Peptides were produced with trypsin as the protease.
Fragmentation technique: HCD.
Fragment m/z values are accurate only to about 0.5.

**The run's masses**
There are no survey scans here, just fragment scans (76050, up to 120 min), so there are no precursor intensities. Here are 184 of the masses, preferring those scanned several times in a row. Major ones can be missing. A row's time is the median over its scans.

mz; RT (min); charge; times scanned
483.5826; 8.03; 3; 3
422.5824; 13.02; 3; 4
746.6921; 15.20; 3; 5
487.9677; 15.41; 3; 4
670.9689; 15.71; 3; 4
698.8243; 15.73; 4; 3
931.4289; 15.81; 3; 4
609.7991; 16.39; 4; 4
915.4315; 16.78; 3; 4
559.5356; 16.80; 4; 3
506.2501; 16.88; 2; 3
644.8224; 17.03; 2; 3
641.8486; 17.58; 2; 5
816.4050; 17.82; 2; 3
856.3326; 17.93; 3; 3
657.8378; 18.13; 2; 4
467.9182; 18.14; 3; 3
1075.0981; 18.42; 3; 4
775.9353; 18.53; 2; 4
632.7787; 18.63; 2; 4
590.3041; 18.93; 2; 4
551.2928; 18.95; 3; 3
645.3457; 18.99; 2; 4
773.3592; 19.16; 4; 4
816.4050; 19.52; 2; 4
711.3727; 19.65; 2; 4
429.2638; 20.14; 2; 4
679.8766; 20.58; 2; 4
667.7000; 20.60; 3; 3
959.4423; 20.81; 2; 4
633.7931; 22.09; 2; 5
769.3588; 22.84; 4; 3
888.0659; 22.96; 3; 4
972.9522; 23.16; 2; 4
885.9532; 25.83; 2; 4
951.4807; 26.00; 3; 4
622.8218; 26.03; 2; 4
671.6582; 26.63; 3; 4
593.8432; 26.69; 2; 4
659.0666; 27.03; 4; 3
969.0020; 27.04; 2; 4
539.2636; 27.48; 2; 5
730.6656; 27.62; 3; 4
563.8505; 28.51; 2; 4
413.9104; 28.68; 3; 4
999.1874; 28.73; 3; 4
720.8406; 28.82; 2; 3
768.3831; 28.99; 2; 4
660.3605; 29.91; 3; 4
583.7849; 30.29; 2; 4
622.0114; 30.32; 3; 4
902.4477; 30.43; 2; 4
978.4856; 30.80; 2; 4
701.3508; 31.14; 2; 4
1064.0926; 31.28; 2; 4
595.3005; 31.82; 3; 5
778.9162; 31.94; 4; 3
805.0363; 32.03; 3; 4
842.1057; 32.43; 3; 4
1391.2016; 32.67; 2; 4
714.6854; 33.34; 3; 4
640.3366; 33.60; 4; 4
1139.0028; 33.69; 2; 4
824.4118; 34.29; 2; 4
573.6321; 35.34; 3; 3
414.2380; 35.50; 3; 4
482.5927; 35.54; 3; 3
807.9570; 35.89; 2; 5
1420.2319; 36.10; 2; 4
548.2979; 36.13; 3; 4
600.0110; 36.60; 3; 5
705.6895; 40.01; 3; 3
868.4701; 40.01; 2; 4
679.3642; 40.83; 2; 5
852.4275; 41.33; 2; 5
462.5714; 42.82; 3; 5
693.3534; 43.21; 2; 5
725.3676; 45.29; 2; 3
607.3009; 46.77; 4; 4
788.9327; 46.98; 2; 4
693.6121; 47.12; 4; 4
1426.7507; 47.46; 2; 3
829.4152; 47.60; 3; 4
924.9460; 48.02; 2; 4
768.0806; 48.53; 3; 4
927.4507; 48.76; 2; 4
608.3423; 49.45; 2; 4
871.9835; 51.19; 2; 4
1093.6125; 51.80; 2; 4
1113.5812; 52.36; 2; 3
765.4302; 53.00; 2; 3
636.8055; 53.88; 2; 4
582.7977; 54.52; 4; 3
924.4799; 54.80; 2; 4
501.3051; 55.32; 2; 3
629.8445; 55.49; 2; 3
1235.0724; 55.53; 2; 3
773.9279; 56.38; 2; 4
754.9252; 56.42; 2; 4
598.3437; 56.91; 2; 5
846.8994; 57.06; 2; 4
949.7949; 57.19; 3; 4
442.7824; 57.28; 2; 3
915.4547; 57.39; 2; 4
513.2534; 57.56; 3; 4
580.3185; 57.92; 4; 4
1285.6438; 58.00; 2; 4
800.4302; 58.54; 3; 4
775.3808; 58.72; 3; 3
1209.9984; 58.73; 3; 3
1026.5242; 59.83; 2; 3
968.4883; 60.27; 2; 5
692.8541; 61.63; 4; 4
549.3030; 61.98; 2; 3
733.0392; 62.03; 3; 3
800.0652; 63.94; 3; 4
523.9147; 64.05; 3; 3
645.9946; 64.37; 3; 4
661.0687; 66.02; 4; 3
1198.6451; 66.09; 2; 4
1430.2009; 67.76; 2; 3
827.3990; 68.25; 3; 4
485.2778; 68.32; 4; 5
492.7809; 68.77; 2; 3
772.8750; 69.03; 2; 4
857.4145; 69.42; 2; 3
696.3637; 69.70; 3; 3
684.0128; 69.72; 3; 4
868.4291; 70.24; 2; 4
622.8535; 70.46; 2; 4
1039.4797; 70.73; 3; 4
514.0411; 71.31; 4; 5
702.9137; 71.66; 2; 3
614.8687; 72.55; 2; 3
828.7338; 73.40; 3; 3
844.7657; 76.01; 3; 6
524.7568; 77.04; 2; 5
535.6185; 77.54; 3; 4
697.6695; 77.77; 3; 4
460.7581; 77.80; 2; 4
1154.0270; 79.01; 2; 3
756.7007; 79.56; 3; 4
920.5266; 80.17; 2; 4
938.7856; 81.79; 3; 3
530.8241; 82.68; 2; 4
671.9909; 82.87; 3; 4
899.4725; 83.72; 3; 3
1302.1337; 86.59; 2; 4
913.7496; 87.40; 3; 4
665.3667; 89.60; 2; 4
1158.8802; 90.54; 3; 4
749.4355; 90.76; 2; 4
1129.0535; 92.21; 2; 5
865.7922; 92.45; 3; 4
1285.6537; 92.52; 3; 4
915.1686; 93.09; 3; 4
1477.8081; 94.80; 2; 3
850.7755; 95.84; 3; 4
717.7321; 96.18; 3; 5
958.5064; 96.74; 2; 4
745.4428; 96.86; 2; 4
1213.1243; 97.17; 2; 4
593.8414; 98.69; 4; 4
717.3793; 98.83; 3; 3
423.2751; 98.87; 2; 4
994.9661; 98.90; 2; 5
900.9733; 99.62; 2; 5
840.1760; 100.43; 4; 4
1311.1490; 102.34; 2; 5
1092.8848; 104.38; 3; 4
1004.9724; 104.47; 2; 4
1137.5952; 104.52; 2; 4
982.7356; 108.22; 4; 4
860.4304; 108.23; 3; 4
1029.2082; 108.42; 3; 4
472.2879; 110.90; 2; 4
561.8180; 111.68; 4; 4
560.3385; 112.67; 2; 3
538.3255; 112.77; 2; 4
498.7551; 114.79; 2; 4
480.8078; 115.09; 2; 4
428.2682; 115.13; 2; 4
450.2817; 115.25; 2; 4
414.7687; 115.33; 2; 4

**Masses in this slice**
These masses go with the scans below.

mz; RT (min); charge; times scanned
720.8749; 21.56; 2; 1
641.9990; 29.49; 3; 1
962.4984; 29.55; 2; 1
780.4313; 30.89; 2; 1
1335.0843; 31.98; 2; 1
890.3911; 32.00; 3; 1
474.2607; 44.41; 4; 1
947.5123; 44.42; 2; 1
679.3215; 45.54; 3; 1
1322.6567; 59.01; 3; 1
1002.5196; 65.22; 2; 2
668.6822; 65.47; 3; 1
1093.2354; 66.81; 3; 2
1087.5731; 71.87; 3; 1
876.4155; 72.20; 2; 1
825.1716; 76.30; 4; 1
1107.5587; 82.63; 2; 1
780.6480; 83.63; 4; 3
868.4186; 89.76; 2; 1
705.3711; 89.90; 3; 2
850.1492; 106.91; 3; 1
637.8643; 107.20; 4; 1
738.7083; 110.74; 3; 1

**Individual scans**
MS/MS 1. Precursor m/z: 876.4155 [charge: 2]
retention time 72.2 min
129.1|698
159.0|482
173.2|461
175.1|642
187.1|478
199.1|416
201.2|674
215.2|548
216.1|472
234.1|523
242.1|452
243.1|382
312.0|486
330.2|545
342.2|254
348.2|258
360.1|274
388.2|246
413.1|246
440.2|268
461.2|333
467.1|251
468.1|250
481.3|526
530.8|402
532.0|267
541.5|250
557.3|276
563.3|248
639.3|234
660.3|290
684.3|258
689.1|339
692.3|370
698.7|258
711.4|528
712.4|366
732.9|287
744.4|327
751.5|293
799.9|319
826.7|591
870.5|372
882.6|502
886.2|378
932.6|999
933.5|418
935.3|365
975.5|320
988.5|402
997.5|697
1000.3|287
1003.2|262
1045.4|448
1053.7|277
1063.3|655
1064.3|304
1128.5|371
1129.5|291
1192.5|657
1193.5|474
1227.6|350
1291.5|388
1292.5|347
Explained peaks:
y1	175.1
y4	563.3
y5	692.3
y8	1063.3
y9	1192.5
y10	1291.5
b2	201.2
b3	330.2
b4	461.2
a2	173.2
y8 iso1	1064.3
y9 iso1	1193.5
y10 iso1	1292.5
Proposed sequence: LSEMVEEELEQM[Oxidation]IR
Estimated confidence: 99%

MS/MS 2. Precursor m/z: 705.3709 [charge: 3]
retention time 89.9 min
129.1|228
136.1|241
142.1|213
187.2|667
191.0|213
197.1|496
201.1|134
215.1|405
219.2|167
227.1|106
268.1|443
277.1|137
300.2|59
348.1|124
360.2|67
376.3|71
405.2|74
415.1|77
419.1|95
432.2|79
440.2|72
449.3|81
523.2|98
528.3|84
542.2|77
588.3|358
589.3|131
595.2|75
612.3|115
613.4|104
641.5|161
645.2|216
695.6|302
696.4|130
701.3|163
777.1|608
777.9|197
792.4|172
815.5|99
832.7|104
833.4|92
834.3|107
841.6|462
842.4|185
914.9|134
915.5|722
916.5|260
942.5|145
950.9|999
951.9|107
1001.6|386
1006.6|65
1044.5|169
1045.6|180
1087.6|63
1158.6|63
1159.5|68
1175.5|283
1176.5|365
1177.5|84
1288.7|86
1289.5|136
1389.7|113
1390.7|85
Explained peaks:
y4	432.2
y5	588.3
y6	701.3
y8	915.5
y9	1044.5
y9++	523.2
y10	1175.5
y11	1288.7
y11++	645.2
y12	1389.7
y12++	695.6
y13++	777.1
y14++	841.6
y15++	914.9
y16++	950.9
b2	215.1
y1-H2O	129.1
y3-H2O	300.2
y10-NH3	1158.6
b2-H2O	197.1
b3-H2O	268.1
a2	187.2
a4	405.2
Imm-Y	136.1
y5 iso1	589.3
y8 iso1	916.5
y12 iso1	1390.7
Proposed sequence: LTAFEYTIMETLIRNNGK
Estimated confidence: 99%

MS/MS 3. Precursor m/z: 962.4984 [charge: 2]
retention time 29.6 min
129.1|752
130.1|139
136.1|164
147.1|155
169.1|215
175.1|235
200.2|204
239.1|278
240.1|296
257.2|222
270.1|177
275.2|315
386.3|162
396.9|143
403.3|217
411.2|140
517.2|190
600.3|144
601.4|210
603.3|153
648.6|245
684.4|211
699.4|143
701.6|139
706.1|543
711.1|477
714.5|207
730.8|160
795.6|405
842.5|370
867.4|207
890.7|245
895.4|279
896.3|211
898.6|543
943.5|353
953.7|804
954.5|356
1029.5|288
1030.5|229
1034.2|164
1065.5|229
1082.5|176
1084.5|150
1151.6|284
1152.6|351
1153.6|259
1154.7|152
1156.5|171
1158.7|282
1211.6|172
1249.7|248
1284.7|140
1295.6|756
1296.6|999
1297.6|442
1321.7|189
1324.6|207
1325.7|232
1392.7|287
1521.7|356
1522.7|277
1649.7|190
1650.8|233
Explained peaks:
y1	147.1
y2	275.2
y3	403.3
y5	603.3
y7	895.4
b5	601.4
b6	714.5
b9	1029.5
b10	1158.7
b11	1321.7
b12	1392.7
b13	1521.7
b14	1649.7
y1-H2O	129.1
y2-H2O	257.2
y3-NH3	386.3
a2	175.1
prec-H2O++	953.7
Imm-Y	136.1
b9 iso1	1030.5
b13 iso1	1522.7
b14 iso1	1650.8
Proposed sequence: AMRELLLSDEYAEQKK
Estimated confidence: 99%

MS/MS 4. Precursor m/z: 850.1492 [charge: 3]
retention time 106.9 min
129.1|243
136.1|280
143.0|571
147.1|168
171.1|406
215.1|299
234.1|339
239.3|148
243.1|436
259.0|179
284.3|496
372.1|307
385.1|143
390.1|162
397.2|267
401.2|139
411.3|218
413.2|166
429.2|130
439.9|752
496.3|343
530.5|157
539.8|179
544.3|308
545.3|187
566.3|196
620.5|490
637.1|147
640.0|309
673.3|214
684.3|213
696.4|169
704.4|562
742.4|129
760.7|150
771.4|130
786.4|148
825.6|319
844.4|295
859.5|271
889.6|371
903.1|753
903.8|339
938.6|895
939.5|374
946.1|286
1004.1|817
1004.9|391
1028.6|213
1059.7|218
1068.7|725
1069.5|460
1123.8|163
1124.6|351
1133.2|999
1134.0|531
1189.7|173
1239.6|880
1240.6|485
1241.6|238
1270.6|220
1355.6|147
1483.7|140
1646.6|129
Explained peaks:
y1	147.1
y7	771.4
y9	1028.6
y11	1270.6
b6	684.3
b7++	411.3
b8++	439.9
b9++	496.3
b10++	539.8
b12++	640.0
b13++	704.4
b14++	760.7
b15++	825.6
b16++	889.6
b17++	946.1
y1-H2O	129.1
y10-H2O	1123.8
b11-H2O++	566.3
prec-H2O+++	844.4
Proposed sequence: TRAEILHGISAEELEQLITLIAK
Estimated confidence: 99%

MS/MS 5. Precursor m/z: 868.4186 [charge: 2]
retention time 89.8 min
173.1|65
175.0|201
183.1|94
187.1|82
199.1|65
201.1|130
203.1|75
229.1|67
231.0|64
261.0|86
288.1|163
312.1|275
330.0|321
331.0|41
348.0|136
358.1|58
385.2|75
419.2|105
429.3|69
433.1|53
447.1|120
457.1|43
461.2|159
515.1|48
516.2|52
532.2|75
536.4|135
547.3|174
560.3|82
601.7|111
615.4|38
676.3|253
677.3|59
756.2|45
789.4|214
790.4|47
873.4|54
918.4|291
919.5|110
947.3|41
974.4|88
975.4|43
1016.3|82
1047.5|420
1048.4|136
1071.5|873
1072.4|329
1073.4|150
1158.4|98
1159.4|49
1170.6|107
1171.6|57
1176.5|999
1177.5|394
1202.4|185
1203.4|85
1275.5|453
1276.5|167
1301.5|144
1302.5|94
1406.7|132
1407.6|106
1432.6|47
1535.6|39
Relative to scan 1, the neutral mass is about 15.99 Da lighter. The peaks in common include that scan's b2, b3, b4 and y1. Shifted by that mass: that scan's y4 to 547.3, y5 to 676.3, y8 to 1047.5, y9 to 1176.5, y10 to 1275.5.
Explained peaks:
y1	175.0
y2	288.1
y3	419.2
y4	547.3
y5	676.3
y6	789.4
y7	918.4
y8	1047.5
y9	1176.5
y10	1275.5
y11	1406.7
y12	1535.6
b2	201.1
b3	330.0
b4	461.2
b5	560.3
b8	947.3
y9-H2O	1158.4
b2-H2O	183.1
b3-H2O	312.1
a2	173.1
a4	433.1
a5	532.2
y5 iso1	677.3
y6 iso1	790.4
y7 iso1	919.5
y8 iso1	1048.4
y9 iso1	1177.5
y10 iso1	1276.5
y11 iso1	1407.6
Proposed sequence: LSEMVEEELEQMIR
Estimated confidence: 99%

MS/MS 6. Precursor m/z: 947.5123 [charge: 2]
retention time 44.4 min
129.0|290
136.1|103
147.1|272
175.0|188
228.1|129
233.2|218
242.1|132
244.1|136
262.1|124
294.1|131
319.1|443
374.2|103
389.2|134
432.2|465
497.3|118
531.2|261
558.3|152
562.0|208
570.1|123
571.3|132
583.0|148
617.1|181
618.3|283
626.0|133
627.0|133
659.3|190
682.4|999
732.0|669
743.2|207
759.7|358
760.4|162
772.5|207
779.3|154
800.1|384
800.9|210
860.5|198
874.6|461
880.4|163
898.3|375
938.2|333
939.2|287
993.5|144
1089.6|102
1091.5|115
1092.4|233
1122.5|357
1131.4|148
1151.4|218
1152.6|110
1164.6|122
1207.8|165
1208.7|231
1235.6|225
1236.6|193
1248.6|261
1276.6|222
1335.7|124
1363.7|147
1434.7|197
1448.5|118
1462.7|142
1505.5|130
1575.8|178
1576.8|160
Explained peaks:
y1	147.1
y2	262.1
y3	319.1
y4	432.2
y5	531.2
y6	659.3
y7	772.5
y13++	759.7
b7	880.4
b8	993.5
b8++	497.3
b9	1122.5
b9++	562.0
b10	1235.6
b10++	618.3
b11	1363.7
b11++	682.4
b12	1462.7
b12++	732.0
b13	1575.8
y1-H2O	129.0
a2	233.2
a11	1335.7
a12	1434.7
y2-H2O or b2-NH3	244.1
prec-H2O++	938.2
b10 iso1	1236.6
b13 iso1	1576.8
Proposed sequence: FIDNPRHIEIQVLGDK
Estimated confidence: 99%

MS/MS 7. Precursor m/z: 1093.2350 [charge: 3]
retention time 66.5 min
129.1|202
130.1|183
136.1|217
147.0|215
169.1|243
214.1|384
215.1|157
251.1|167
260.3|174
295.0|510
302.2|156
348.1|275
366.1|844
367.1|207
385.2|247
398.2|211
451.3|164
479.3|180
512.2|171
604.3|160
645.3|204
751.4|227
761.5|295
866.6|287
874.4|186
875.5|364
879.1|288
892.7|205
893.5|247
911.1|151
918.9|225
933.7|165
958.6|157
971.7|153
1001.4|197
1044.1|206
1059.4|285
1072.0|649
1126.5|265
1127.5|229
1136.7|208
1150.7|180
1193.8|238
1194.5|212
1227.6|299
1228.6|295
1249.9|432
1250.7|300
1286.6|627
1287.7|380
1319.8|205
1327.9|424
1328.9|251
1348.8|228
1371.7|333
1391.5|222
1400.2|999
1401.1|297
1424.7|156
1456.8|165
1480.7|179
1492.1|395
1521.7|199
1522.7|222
Explained peaks:
y1	147.0
y2	260.3
y6	645.3
y9	958.6
y19++	1044.1
y22++	1193.8
y23++	1249.9
y25++	1327.9
y26++	1371.7
y27++	1400.2
y28++	1456.8
y28+++	971.7
y29++	1492.1
b2	295.0
b3	366.1
b4	479.3
y1-H2O	129.1
b3-H2O	348.1
b9-H2O	874.4
a4	451.3
Imm-Y	136.1
b3 iso1	367.1
Proposed sequence: FM[Oxidation]ALGSGVIIDADKGYVVTN[Deamidated]NHVVDNATVIK
Estimated confidence: 15%
Other possibilities: FM[Oxidation]ALGSGVIIDADKGYVVTNN[Deamidated]HVVDNATVIK, probability 15%; FM[Oxidation]ALGSGVIIDADKGYVVTNNHVVDNATVIK as its M+1 isotope, probability 10%

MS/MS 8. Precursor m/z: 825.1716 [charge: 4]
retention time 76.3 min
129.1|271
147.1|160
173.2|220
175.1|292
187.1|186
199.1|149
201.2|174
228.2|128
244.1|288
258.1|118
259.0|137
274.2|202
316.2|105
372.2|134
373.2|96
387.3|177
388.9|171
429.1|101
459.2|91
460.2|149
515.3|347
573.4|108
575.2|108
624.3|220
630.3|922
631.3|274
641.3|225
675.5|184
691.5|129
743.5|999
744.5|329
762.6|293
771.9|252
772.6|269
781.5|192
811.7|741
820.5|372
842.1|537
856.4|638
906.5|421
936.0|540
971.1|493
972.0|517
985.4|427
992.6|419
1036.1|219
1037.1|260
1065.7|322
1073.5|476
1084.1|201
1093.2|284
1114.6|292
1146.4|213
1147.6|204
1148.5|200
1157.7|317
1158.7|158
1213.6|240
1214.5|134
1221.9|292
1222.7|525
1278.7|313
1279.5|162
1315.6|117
Explained peaks:
y1	175.1
y2	274.2
y3	387.3
y4	515.3
y4++	258.1
y5	630.3
y6	743.5
y6++	372.2
y7	856.4
y25+++	985.4
b3++	173.2
b16++	936.0
b16+++	624.3
b17++	992.6
b18++	1036.1
b19++	1093.2
b20++	1157.7
b21++	1221.9
b25+++	971.1
b2-H2O	199.1
b19-H2O++	1084.1
y5 iso1	631.3
y6 iso1	744.5
Proposed sequence: TDKPRLEDKDDLDVTELSNEQLLDQLVR
Estimated confidence: 90%

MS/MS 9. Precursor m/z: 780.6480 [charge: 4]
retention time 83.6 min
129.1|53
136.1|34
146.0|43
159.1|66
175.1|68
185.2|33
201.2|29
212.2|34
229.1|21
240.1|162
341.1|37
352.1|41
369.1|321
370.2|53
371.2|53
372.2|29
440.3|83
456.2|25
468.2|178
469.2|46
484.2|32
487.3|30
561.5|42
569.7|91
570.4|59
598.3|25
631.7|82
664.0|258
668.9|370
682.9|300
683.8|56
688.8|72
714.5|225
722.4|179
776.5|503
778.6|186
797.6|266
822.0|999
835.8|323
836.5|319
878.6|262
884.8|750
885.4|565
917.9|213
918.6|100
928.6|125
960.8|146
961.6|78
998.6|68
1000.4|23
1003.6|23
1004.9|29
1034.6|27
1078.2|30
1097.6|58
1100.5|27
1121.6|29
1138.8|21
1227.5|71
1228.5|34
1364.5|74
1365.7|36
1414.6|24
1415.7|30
Explained peaks:
y1	175.1
y4	487.3
y10++	569.7
y12++	664.0
y13++	714.5
y14++	778.6
y15++	822.0
y17+++	631.7
y19+++	722.4
y21+++	797.6
y23+++	884.8
y24+++	917.9
y25+++	960.8
y26+++	1003.6
b2	240.1
b3	369.1
b4	468.2
b10	1227.5
b11	1364.5
b11++	682.9
y10-NH3	1121.6
b3-NH3	352.1
a2	212.2
a3	341.1
a4	440.3
a8	928.6
b22+++ or y22+++	835.8
y16++ or b23+++	878.6
prec-H2O++++	776.5
b3 iso1	370.2
b10 iso1	1228.5
b11 iso1	1365.7
Proposed sequence: [Gln->pyro-Glu]-QQEVFDLIRDHISQTGMPPTRAEIAQR
Estimated confidence: 99%

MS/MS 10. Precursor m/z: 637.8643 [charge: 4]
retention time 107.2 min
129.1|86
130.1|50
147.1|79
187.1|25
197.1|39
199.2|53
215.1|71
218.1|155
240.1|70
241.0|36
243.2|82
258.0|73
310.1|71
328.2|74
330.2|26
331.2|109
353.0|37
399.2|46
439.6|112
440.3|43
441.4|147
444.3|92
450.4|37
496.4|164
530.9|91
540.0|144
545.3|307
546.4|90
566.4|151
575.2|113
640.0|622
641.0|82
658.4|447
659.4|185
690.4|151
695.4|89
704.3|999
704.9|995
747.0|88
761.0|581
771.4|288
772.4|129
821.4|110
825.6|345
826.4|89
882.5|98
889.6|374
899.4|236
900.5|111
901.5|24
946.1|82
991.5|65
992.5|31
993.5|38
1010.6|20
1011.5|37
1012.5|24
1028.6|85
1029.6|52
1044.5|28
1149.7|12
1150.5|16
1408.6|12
The same neutral mass as scan 4, at another charge and at about the same time. Recurring here: scan 4's b13++, b14++, b15++, b16++, b17++, y1, y7 and y9.
Explained peaks:
y1	147.1
y2	218.1
y3	331.2
y4	444.3
y5	545.3
y6	658.4
y7	771.4
y8	899.4
y8++	450.4
y9	1028.6
b2	258.0
b7	821.4
b8++	439.6
b9	991.5
b9++	496.4
b10++	540.0
b11	1149.7
b11++	575.2
b12++	640.0
b13++	704.3
b14++	761.0
b15++	825.6
b16++	889.6
b17++	946.1
y1-H2O	129.1
y8-NH3	882.5
y9-H2O	1010.6
y9-NH3	1011.5
b2-H2O	240.1
b10-H2O++	530.9
b11-H2O++	566.4
b13-H2O++	695.4
b18-H2O++	993.5
y5 iso1	546.4
y6 iso1	659.4
y7 iso1	772.4
y8 iso1	900.5
b9 iso1	992.5
y9-NH3 iso1	1012.5
y9 iso1	1029.6
Proposed sequence: TRAEILHGISAEELEQLITLIAK
Estimated confidence: 99%

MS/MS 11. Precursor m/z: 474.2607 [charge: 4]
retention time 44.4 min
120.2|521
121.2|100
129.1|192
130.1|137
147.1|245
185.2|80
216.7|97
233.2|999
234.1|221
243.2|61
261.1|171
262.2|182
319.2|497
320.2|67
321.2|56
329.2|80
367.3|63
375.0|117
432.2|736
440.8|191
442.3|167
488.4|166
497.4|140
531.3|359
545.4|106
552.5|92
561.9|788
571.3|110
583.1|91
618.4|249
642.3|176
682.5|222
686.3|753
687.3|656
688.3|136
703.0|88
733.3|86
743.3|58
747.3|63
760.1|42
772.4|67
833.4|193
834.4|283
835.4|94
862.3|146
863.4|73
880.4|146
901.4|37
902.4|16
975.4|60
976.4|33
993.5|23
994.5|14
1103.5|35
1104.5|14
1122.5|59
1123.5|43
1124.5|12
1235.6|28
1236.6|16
The same neutral mass as scan 6, at another charge and at about the same time. Shared peaks include scan 6's b11++, y1, y2, y3, y4, y5, y7 and y13++.
Explained peaks:
y1	147.1
y2	262.2
y3	319.2
y4	432.2
y4++	216.7
y5	531.3
y7	772.4
y8	901.4
y12++	703.0
y13++	760.1
y15+++	583.1
b2	261.1
b6	743.3
b7	880.4
b7++	440.8
b8	993.5
b8++	497.4
b9	1122.5
b9++	561.9
b9+++	375.0
b10	1235.6
b10++	618.4
b11++	682.5
y1-H2O	129.1
y6-NH3	642.3
y8-H2O++	442.3
b2-H2O	243.2
b7-H2O	862.3
b8-H2O	975.4
a2	233.2
b8-H2O++ or b12+++	488.4
y14+++ or b14+++	545.4
Imm-F	120.2
y8 iso1	902.4
b8-H2O iso1	976.4
b8 iso1	994.5
b9 iso1	1123.5
b10 iso1	1236.6
Proposed sequence: FIDNPRHIEIQVLGDK
Estimated confidence: 99%

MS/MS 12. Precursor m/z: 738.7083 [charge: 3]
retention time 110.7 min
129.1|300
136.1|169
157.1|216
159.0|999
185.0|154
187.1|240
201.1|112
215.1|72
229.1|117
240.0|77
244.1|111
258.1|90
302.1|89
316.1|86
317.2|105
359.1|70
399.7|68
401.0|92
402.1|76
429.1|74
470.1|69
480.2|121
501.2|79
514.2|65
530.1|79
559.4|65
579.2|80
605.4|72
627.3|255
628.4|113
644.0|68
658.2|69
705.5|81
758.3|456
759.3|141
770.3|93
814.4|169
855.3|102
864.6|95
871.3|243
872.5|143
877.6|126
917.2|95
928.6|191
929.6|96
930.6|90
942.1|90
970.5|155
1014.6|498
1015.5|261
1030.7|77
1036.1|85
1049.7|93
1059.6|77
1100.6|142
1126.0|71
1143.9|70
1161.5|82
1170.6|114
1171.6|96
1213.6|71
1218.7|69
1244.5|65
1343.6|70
Explained peaks:
y3	317.2
y4	480.2
y5	627.3
y6	758.3
y7	871.3
y8	970.5
y10	1170.6
y14++	814.4
y16++	928.6
y18++	1014.6
b2	187.1
b3	244.1
b4	359.1
b12	1244.5
b13	1343.6
y1-H2O	157.1
y2-NH3	229.1
b5-H2O	470.1
a2	159.0
Imm-Y	136.1
y5 iso1	628.4
y6 iso1	759.3
y7 iso1	872.5
y10 iso1	1171.6
Proposed sequence: SVGDEVITDKAEVLMFYAAR
Estimated confidence: 99%

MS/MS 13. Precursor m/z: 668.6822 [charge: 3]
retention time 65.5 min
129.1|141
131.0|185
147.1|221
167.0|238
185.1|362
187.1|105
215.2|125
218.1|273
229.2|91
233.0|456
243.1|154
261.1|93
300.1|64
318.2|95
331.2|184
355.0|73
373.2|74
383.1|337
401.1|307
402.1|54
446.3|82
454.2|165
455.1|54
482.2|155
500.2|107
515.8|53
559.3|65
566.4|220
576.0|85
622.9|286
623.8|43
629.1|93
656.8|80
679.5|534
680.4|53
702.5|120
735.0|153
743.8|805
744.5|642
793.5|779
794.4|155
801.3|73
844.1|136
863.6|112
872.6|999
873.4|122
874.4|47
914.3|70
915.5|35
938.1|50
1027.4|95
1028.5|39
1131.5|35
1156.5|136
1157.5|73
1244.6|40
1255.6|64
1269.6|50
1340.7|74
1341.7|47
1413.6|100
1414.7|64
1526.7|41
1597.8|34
Explained peaks:
y1	147.1
y2	218.1
y3	331.2
y4	446.3
y5	559.3
y7++	373.2
y9++	515.8
y10	1131.5
y11	1244.6
y11++	622.9
y12++	679.5
y13++	743.8
y14++	793.5
y15++	844.1
y16++	872.6
y17++	938.1
b2	261.1
b2++	131.0
b3	318.2
y1-H2O	129.1
y12-NH3	1340.7
y13-H2O++	735.0
y16-H2O++	863.6
b2-H2O	243.1
b3-H2O	300.1
b4-H2O	401.1
b5-H2O	500.2
b6-H2O	629.1
a2	233.0
b4-H2O iso1	402.1
y12-NH3 iso1	1341.7
Proposed sequence: EMGTVELLTREGEIDIAK
Estimated confidence: 99%

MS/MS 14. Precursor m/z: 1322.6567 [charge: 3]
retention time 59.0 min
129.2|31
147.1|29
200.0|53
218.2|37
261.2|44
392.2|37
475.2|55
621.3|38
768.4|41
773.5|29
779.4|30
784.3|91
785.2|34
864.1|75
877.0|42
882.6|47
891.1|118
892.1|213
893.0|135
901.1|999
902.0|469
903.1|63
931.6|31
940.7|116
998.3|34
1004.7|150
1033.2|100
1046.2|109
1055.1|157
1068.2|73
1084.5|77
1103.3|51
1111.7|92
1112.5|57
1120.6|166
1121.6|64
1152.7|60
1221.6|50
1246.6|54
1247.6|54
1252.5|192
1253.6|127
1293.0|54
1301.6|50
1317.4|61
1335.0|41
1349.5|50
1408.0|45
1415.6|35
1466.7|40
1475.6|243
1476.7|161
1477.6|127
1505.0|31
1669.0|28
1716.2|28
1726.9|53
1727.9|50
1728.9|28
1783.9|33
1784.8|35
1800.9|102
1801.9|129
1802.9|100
Explained peaks:
y1	147.1
y2	261.2
y6	779.4
y9	1084.5
y11	1252.5
y13	1466.7
y15	1726.9
b3	392.2
b6	784.3
b10	1152.7
b15++	891.1
b16++	940.7
b17++	1004.7
b18++	1055.1
b19++	1120.6
y1-H2O	129.2
b18-H2O++	1046.2
b19-H2O++	1111.7
b6 iso1	785.2
y11 iso1	1253.6
y15 iso1	1727.9
Proposed sequence: YVEVHRPLSAEEQQNVQTMPYTLPAGFTQFKDNK
Estimated confidence: 90%

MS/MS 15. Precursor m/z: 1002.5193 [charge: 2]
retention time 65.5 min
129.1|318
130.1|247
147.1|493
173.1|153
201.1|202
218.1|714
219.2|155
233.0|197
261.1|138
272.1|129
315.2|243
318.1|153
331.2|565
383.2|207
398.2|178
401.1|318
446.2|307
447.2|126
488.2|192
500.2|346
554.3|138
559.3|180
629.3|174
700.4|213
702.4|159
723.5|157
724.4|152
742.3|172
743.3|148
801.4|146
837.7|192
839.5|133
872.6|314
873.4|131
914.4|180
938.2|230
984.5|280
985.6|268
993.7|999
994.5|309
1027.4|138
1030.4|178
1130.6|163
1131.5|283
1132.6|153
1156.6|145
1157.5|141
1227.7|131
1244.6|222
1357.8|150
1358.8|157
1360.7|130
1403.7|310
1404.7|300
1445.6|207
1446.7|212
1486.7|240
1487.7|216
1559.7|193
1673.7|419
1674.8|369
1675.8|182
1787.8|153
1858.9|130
The same neutral mass as scan 13, at another charge and at about the same time. The peaks in common include that scan's y2, y3, y4, y5, y10, y11, y16++ and y17++.
Explained peaks:
y1	147.1
y2	218.1
y3	331.2
y4	446.2
y5	559.3
y9	1030.4
y10	1131.5
y11	1244.6
y12	1357.8
y13	1486.7
y16++	872.6
y17++	938.2
b2	261.1
b3	318.1
b8	873.4
b10	1130.6
b13	1445.6
b13++	723.5
b15	1673.7
y1-H2O	129.1
y2-NH3	201.1
b4-H2O	401.1
b5-H2O	500.2
b6-H2O	629.3
b7-H2O	742.3
a2	233.0
prec-H2O++	993.7
y4 iso1	447.2
y10 iso1	1132.6
y12 iso1	1358.8
b13 iso1	1446.7
y13 iso1	1487.7
b15 iso1	1674.8
Proposed sequence: EMGTVELLTREGEIDIAK
Estimated confidence: 99%

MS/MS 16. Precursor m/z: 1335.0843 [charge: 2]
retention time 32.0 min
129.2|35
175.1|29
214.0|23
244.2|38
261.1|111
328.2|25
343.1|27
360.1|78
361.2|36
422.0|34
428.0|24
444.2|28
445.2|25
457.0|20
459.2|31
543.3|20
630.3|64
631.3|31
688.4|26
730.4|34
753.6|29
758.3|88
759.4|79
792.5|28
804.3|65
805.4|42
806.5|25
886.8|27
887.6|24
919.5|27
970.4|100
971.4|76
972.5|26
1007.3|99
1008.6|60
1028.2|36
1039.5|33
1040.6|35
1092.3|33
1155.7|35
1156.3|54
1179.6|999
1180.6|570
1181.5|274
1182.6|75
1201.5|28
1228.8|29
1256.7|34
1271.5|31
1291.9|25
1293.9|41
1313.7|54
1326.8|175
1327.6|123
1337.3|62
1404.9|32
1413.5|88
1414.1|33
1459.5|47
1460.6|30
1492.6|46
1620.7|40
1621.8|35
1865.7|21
Explained peaks:
y2	261.1
y3	360.1
y4	459.2
y8	804.3
y9	919.5
b4	444.2
b6	758.3
b8	970.4
b15	1865.7
y3-NH3	343.1
prec-NH3++	1326.8
y8 iso1	805.4
b8 iso1	971.4
Proposed sequence: ASERWQPDTEEEYEDSSGNVVNK
Estimated confidence: 90%

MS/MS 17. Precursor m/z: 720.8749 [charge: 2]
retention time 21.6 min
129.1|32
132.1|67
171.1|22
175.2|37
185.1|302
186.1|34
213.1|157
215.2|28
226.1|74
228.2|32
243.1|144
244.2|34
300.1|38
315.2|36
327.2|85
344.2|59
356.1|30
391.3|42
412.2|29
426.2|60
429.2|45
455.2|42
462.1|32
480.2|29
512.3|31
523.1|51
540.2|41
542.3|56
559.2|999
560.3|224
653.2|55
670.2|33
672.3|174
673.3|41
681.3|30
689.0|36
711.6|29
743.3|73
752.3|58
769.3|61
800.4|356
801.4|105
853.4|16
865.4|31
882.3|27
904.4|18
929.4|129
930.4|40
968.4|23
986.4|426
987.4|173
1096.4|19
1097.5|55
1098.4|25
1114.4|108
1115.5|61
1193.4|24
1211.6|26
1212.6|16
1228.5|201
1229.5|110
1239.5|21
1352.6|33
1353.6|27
Explained peaks:
y3	391.3
y4	462.1
y5	559.2
y6	672.3
y7	743.3
y8	800.4
y9	929.4
y10	986.4
y11	1114.4
y12	1228.5
b2	213.1
b3	327.2
b4	455.2
b5	512.3
b8	769.3
b9	882.3
y10-H2O	968.4
y11-H2O	1096.4
y11-NH3	1097.5
y12-NH3	1211.6
b7-NH3	681.3
b8-NH3	752.3
b9-NH3	865.4
a2	185.1
y5 iso1	560.3
y6 iso1	673.3
y8 iso1	801.4
y9 iso1	930.4
y10 iso1	987.4
y11-NH3 iso1	1098.4
y11 iso1	1115.5
y12-NH3 iso1	1212.6
y12 iso1	1229.5
Proposed sequence: VINQGEGAIPARTD
Estimated confidence: 99%

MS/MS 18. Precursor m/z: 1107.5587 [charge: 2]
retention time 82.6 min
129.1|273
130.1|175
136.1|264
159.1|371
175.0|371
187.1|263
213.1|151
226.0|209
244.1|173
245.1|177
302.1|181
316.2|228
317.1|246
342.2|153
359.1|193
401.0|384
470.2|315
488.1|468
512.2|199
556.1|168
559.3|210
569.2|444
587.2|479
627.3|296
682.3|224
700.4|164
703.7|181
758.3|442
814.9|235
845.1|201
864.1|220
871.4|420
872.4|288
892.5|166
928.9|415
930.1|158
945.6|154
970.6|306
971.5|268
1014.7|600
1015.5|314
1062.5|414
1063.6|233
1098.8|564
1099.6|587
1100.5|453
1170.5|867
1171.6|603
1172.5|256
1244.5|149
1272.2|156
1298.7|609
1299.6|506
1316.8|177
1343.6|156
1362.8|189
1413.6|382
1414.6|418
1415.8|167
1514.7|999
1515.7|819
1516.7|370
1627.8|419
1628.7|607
Same neutral mass as scan 12, in a different charge state, but 28 min earlier. Shared peaks include that scan's y5, y6, y7, y8, y10, y14++, y16++ and y18++.
Explained peaks:
y1	175.0
y3	317.1
y5	627.3
y6	758.3
y7	871.4
y8	970.6
y9	1099.6
y10	1170.5
y11	1298.7
y12	1413.6
y13	1514.7
y14	1627.8
y14++	814.9
y15++	864.1
y16++	928.9
y18++	1014.7
b2	187.1
b3	244.1
b4	359.1
b5	488.1
b6	587.2
b7	700.4
b12	1244.5
b13	1343.6
b3-H2O	226.0
b5-H2O	470.2
b6-H2O	569.2
b7-H2O	682.3
a2	159.1
a6	559.3
prec-H2O++	1098.8
Imm-Y	136.1
y7 iso1	872.4
y9 iso1	1100.5
y10 iso1	1171.6
y11 iso1	1299.6
y12 iso1	1414.6
y13 iso1	1515.7
Proposed sequence: SVGDEVITDKAEVLMFYAAR
Estimated confidence: 99%

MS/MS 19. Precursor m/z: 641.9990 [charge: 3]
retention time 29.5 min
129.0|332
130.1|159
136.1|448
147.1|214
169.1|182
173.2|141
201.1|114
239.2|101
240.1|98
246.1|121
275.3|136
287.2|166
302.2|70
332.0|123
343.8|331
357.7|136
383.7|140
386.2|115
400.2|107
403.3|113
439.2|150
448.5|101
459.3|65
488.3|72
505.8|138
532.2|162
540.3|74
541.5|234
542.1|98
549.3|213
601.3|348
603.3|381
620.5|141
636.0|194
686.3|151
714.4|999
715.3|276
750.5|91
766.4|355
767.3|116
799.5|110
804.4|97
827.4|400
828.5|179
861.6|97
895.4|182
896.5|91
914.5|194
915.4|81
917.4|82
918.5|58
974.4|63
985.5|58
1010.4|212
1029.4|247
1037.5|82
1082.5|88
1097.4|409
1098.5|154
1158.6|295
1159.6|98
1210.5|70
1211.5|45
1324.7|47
The same neutral mass as scan 3, at another charge and at about the same time. The peaks in common include that scan's b6, b9, b10, y1, y2, y3, y5 and y7.
Explained peaks:
y1	147.1
y2	275.3
y3	403.3
y4	532.2
y5	603.3
y5++	302.2
y6	766.4
y6++	383.7
y7	895.4
y8	1010.4
y8++	505.8
y9	1097.4
y9++	549.3
y10	1210.5
y14++	861.6
b4	488.3
b5	601.3
b6	714.4
b6++	357.7
b7	827.4
b8	914.5
b9	1029.4
b10	1158.6
y1-H2O	129.0
y3-NH3	386.2
y9-H2O++	540.3
a6	686.3
a7	799.5
prec-H2O+++	636.0
Imm-Y	136.1
b6 iso1	715.3
y6 iso1	767.3
b7 iso1	828.5
b8 iso1	915.4
y9 iso1	1098.5
b10 iso1	1159.6
y10 iso1	1211.5
Proposed sequence: AMRELLLSDEYAEQKK
Estimated confidence: 99%

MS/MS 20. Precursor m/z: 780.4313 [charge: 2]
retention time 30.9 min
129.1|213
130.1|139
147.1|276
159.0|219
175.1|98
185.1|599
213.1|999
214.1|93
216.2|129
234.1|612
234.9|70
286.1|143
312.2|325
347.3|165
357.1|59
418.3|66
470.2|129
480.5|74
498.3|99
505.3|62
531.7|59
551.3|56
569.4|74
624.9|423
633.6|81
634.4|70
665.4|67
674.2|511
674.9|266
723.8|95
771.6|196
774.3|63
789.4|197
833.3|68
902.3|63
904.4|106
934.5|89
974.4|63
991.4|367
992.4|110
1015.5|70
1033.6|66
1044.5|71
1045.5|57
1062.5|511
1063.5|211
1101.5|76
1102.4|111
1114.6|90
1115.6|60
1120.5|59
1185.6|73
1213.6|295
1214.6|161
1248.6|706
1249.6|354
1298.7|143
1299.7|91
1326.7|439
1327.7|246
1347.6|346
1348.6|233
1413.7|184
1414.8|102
Explained peaks:
y1	147.1
y2	234.1
y3	347.3
y4	418.3
y5	505.3
y7	789.4
y8	904.4
y9	991.4
y10	1062.5
y10++	531.7
y11	1248.6
y11++	624.9
y12	1347.6
y12++	674.2
y13++	723.8
b2	213.1
b3	312.2
b4	498.3
b5	569.4
b11	1213.6
b12	1326.7
b13	1413.7
y1-H2O	129.1
y2-H2O	216.2
y9-NH3	974.4
y10-H2O	1044.5
y12-H2O++	665.4
b5-H2O	551.3
a2	185.1
a4	470.2
a10	1114.6
a11	1185.6
prec-H2O++	771.6
Imm-W	159.0
y9 iso1	992.4
y10 iso1	1063.5
b11 iso1	1214.6
y11 iso1	1249.6
b12 iso1	1327.7
y12 iso1	1348.6
b13 iso1	1414.8
Proposed sequence: LVVWASDRQSALSK
Estimated confidence: 99%

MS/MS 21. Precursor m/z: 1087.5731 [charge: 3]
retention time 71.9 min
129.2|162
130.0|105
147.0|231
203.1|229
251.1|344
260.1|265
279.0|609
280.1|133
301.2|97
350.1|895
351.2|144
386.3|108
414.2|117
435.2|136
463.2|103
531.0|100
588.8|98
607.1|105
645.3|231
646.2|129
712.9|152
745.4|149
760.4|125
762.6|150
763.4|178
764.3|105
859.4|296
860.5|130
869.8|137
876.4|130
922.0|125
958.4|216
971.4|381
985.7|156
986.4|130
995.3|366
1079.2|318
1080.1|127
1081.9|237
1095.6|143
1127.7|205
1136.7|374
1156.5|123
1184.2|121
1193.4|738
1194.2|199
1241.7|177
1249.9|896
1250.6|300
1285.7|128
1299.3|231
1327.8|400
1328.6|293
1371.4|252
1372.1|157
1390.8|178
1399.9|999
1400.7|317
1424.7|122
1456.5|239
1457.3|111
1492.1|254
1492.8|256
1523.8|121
Explained peaks:
y1	147.0
y2	260.1
y6	645.3
y7	760.4
y8	859.4
y9	958.4
y10	1095.6
y13	1424.7
y13++	712.9
y14	1523.8
y17++	922.0
y18++	986.4
y20++	1079.2
y21++	1136.7
y22++	1193.4
y23++	1249.9
y24++	1299.3
y25++	1327.8
y26++	1371.4
y27++	1399.9
y28++	1456.5
b2	279.0
b3	350.1
b4	463.2
b6	607.1
b8	763.4
b9	876.4
b17++	869.8
y21-H2O++	1127.7
y22-H2O++	1184.2
y27-H2O++	1390.8
b8-H2O	745.4
b14-H2O	1400.7
a2	251.1
a4	435.2
y14++ or b22-H2O+++	762.6
y28+++ or b10-H2O	971.4
y29++ or b29-H2O++	1492.1
prec-H2O+++	1081.9
b3 iso1	351.2
b8 iso1	764.3
y8 iso1	860.5
Proposed sequence: FMALGSGVIIDADKGYVVTNNHVVDNATVIK
Estimated confidence: 99%

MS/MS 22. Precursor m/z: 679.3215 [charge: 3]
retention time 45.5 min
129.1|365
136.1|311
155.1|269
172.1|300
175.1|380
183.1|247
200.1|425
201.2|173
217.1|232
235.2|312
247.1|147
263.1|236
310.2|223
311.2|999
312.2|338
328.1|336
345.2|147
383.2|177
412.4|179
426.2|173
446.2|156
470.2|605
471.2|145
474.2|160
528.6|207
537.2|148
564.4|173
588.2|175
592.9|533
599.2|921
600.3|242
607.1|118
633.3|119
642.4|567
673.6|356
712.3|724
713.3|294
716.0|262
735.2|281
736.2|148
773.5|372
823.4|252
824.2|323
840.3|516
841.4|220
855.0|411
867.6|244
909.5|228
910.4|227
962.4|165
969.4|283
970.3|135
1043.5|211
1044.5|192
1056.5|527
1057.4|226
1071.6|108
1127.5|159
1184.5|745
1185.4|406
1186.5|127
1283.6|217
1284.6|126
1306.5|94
Explained peaks:
y1	175.1
y3	383.2
y4	470.2
y5	599.2
y6	712.3
y7	840.3
y8	969.4
y9	1056.5
y9++	528.6
y10	1127.5
y10++	564.4
y11	1184.5
y11++	592.9
y12	1283.6
y12++	642.4
y13++	716.0
y14++	773.5
y15++	855.0
b2	200.1
b3	328.1
y7-NH3	823.4
y12-H2O++	633.3
b2-NH3	183.1
b3-H2O	310.2
b4-NH3	474.2
b5-H2O	588.2
b6-H2O	735.2
b9-H2O	962.4
b12-H2O	1306.5
a2	172.1
prec-H2O+++	673.6
Imm-Y	136.1
y4 iso1	471.2
y5 iso1	600.3
y6 iso1	713.3
y7 iso1	841.4
y8 iso1	970.3
y9 iso1	1057.4
y11 iso1	1185.4
y12 iso1	1284.6
Proposed sequence: QAQYN[Deamidated]FVGASEQLESAHR
Estimated confidence: 90%

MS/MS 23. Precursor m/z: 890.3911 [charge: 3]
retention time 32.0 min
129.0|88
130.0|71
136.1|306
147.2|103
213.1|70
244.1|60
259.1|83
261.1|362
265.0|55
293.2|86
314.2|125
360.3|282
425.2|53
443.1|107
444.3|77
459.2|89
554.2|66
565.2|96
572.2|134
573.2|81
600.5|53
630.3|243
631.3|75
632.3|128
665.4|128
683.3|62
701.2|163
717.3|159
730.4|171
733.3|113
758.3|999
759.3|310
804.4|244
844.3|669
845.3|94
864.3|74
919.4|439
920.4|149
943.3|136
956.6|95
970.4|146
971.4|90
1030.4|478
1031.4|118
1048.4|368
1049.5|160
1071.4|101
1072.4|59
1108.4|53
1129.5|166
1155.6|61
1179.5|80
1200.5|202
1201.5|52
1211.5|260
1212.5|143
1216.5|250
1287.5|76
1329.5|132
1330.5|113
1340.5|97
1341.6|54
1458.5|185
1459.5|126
The same neutral mass as scan 16, at another charge and at about the same time. Recurring here: that scan's b6, b8, y2, y3, y4, y8 and y9.
Explained peaks:
y1	147.2
y2	261.1
y3	360.3
y4	459.2
y6	630.3
y7	717.3
y8	804.4
y9	919.4
y10	1048.4
y11	1211.5
y12	1340.5
y17++	956.6
b6	758.3
b8	970.4
b9	1071.4
b10	1200.5
b11	1329.5
b11++	665.4
b12	1458.5
b20++	1155.6
y1-H2O	129.0
y2-NH3	244.1
y10-H2O	1030.4
Imm-Y	136.1
y6 iso1	631.3
b6 iso1	759.3
y9 iso1	920.4
b8 iso1	971.4
y10 iso1	1049.5
b9 iso1	1072.4
b10 iso1	1201.5
y11 iso1	1212.5
b11 iso1	1330.5
y12 iso1	1341.6
b12 iso1	1459.5
Proposed sequence: ASERWQPDTEEEYEDSSGNVVNK
Estimated confidence: 99%

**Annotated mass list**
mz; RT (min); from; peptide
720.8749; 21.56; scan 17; VINQGEGAIPARTD
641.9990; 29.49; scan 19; AMRELLLSDEYAEQKK
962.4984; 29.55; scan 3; AMRELLLSDEYAEQKK
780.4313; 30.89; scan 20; LVVWASDRQSALSK
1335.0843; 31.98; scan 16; ASERWQPDTEEEYEDSSGNVVNK
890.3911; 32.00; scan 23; ASERWQPDTEEEYEDSSGNVVNK
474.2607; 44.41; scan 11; FIDNPRHIEIQVLGDK
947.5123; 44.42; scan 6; FIDNPRHIEIQVLGDK
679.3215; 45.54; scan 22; QAQYN[Deamidated]FVGASEQLESAHR
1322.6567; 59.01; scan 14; YVEVHRPLSAEEQQNVQTMPYTLPAGFTQFKDNK
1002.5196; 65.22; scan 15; EMGTVELLTREGEIDIAK
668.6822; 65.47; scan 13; EMGTVELLTREGEIDIAK
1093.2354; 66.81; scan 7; FM[Oxidation]ALGSGVIIDADKGYVVTN[Deamidated]NHVVDNATVIK (only a guess)
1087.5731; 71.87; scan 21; FMALGSGVIIDADKGYVVTNNHVVDNATVIK
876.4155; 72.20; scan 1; LSEMVEEELEQM[Oxidation]IR
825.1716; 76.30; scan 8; TDKPRLEDKDDLDVTELSNEQLLDQLVR
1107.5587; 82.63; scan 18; SVGDEVITDKAEVLMFYAAR
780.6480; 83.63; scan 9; [Gln->pyro-Glu]-QQEVFDLIRDHISQTGMPPTRAEIAQR
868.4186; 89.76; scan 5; LSEMVEEELEQMIR
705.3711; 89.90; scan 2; LTAFEYTIMETLIRNNGK
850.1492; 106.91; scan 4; TRAEILHGISAEELEQLITLIAK
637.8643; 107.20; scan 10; TRAEILHGISAEELEQLITLIAK
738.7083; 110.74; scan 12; SVGDEVITDKAEVLMFYAAR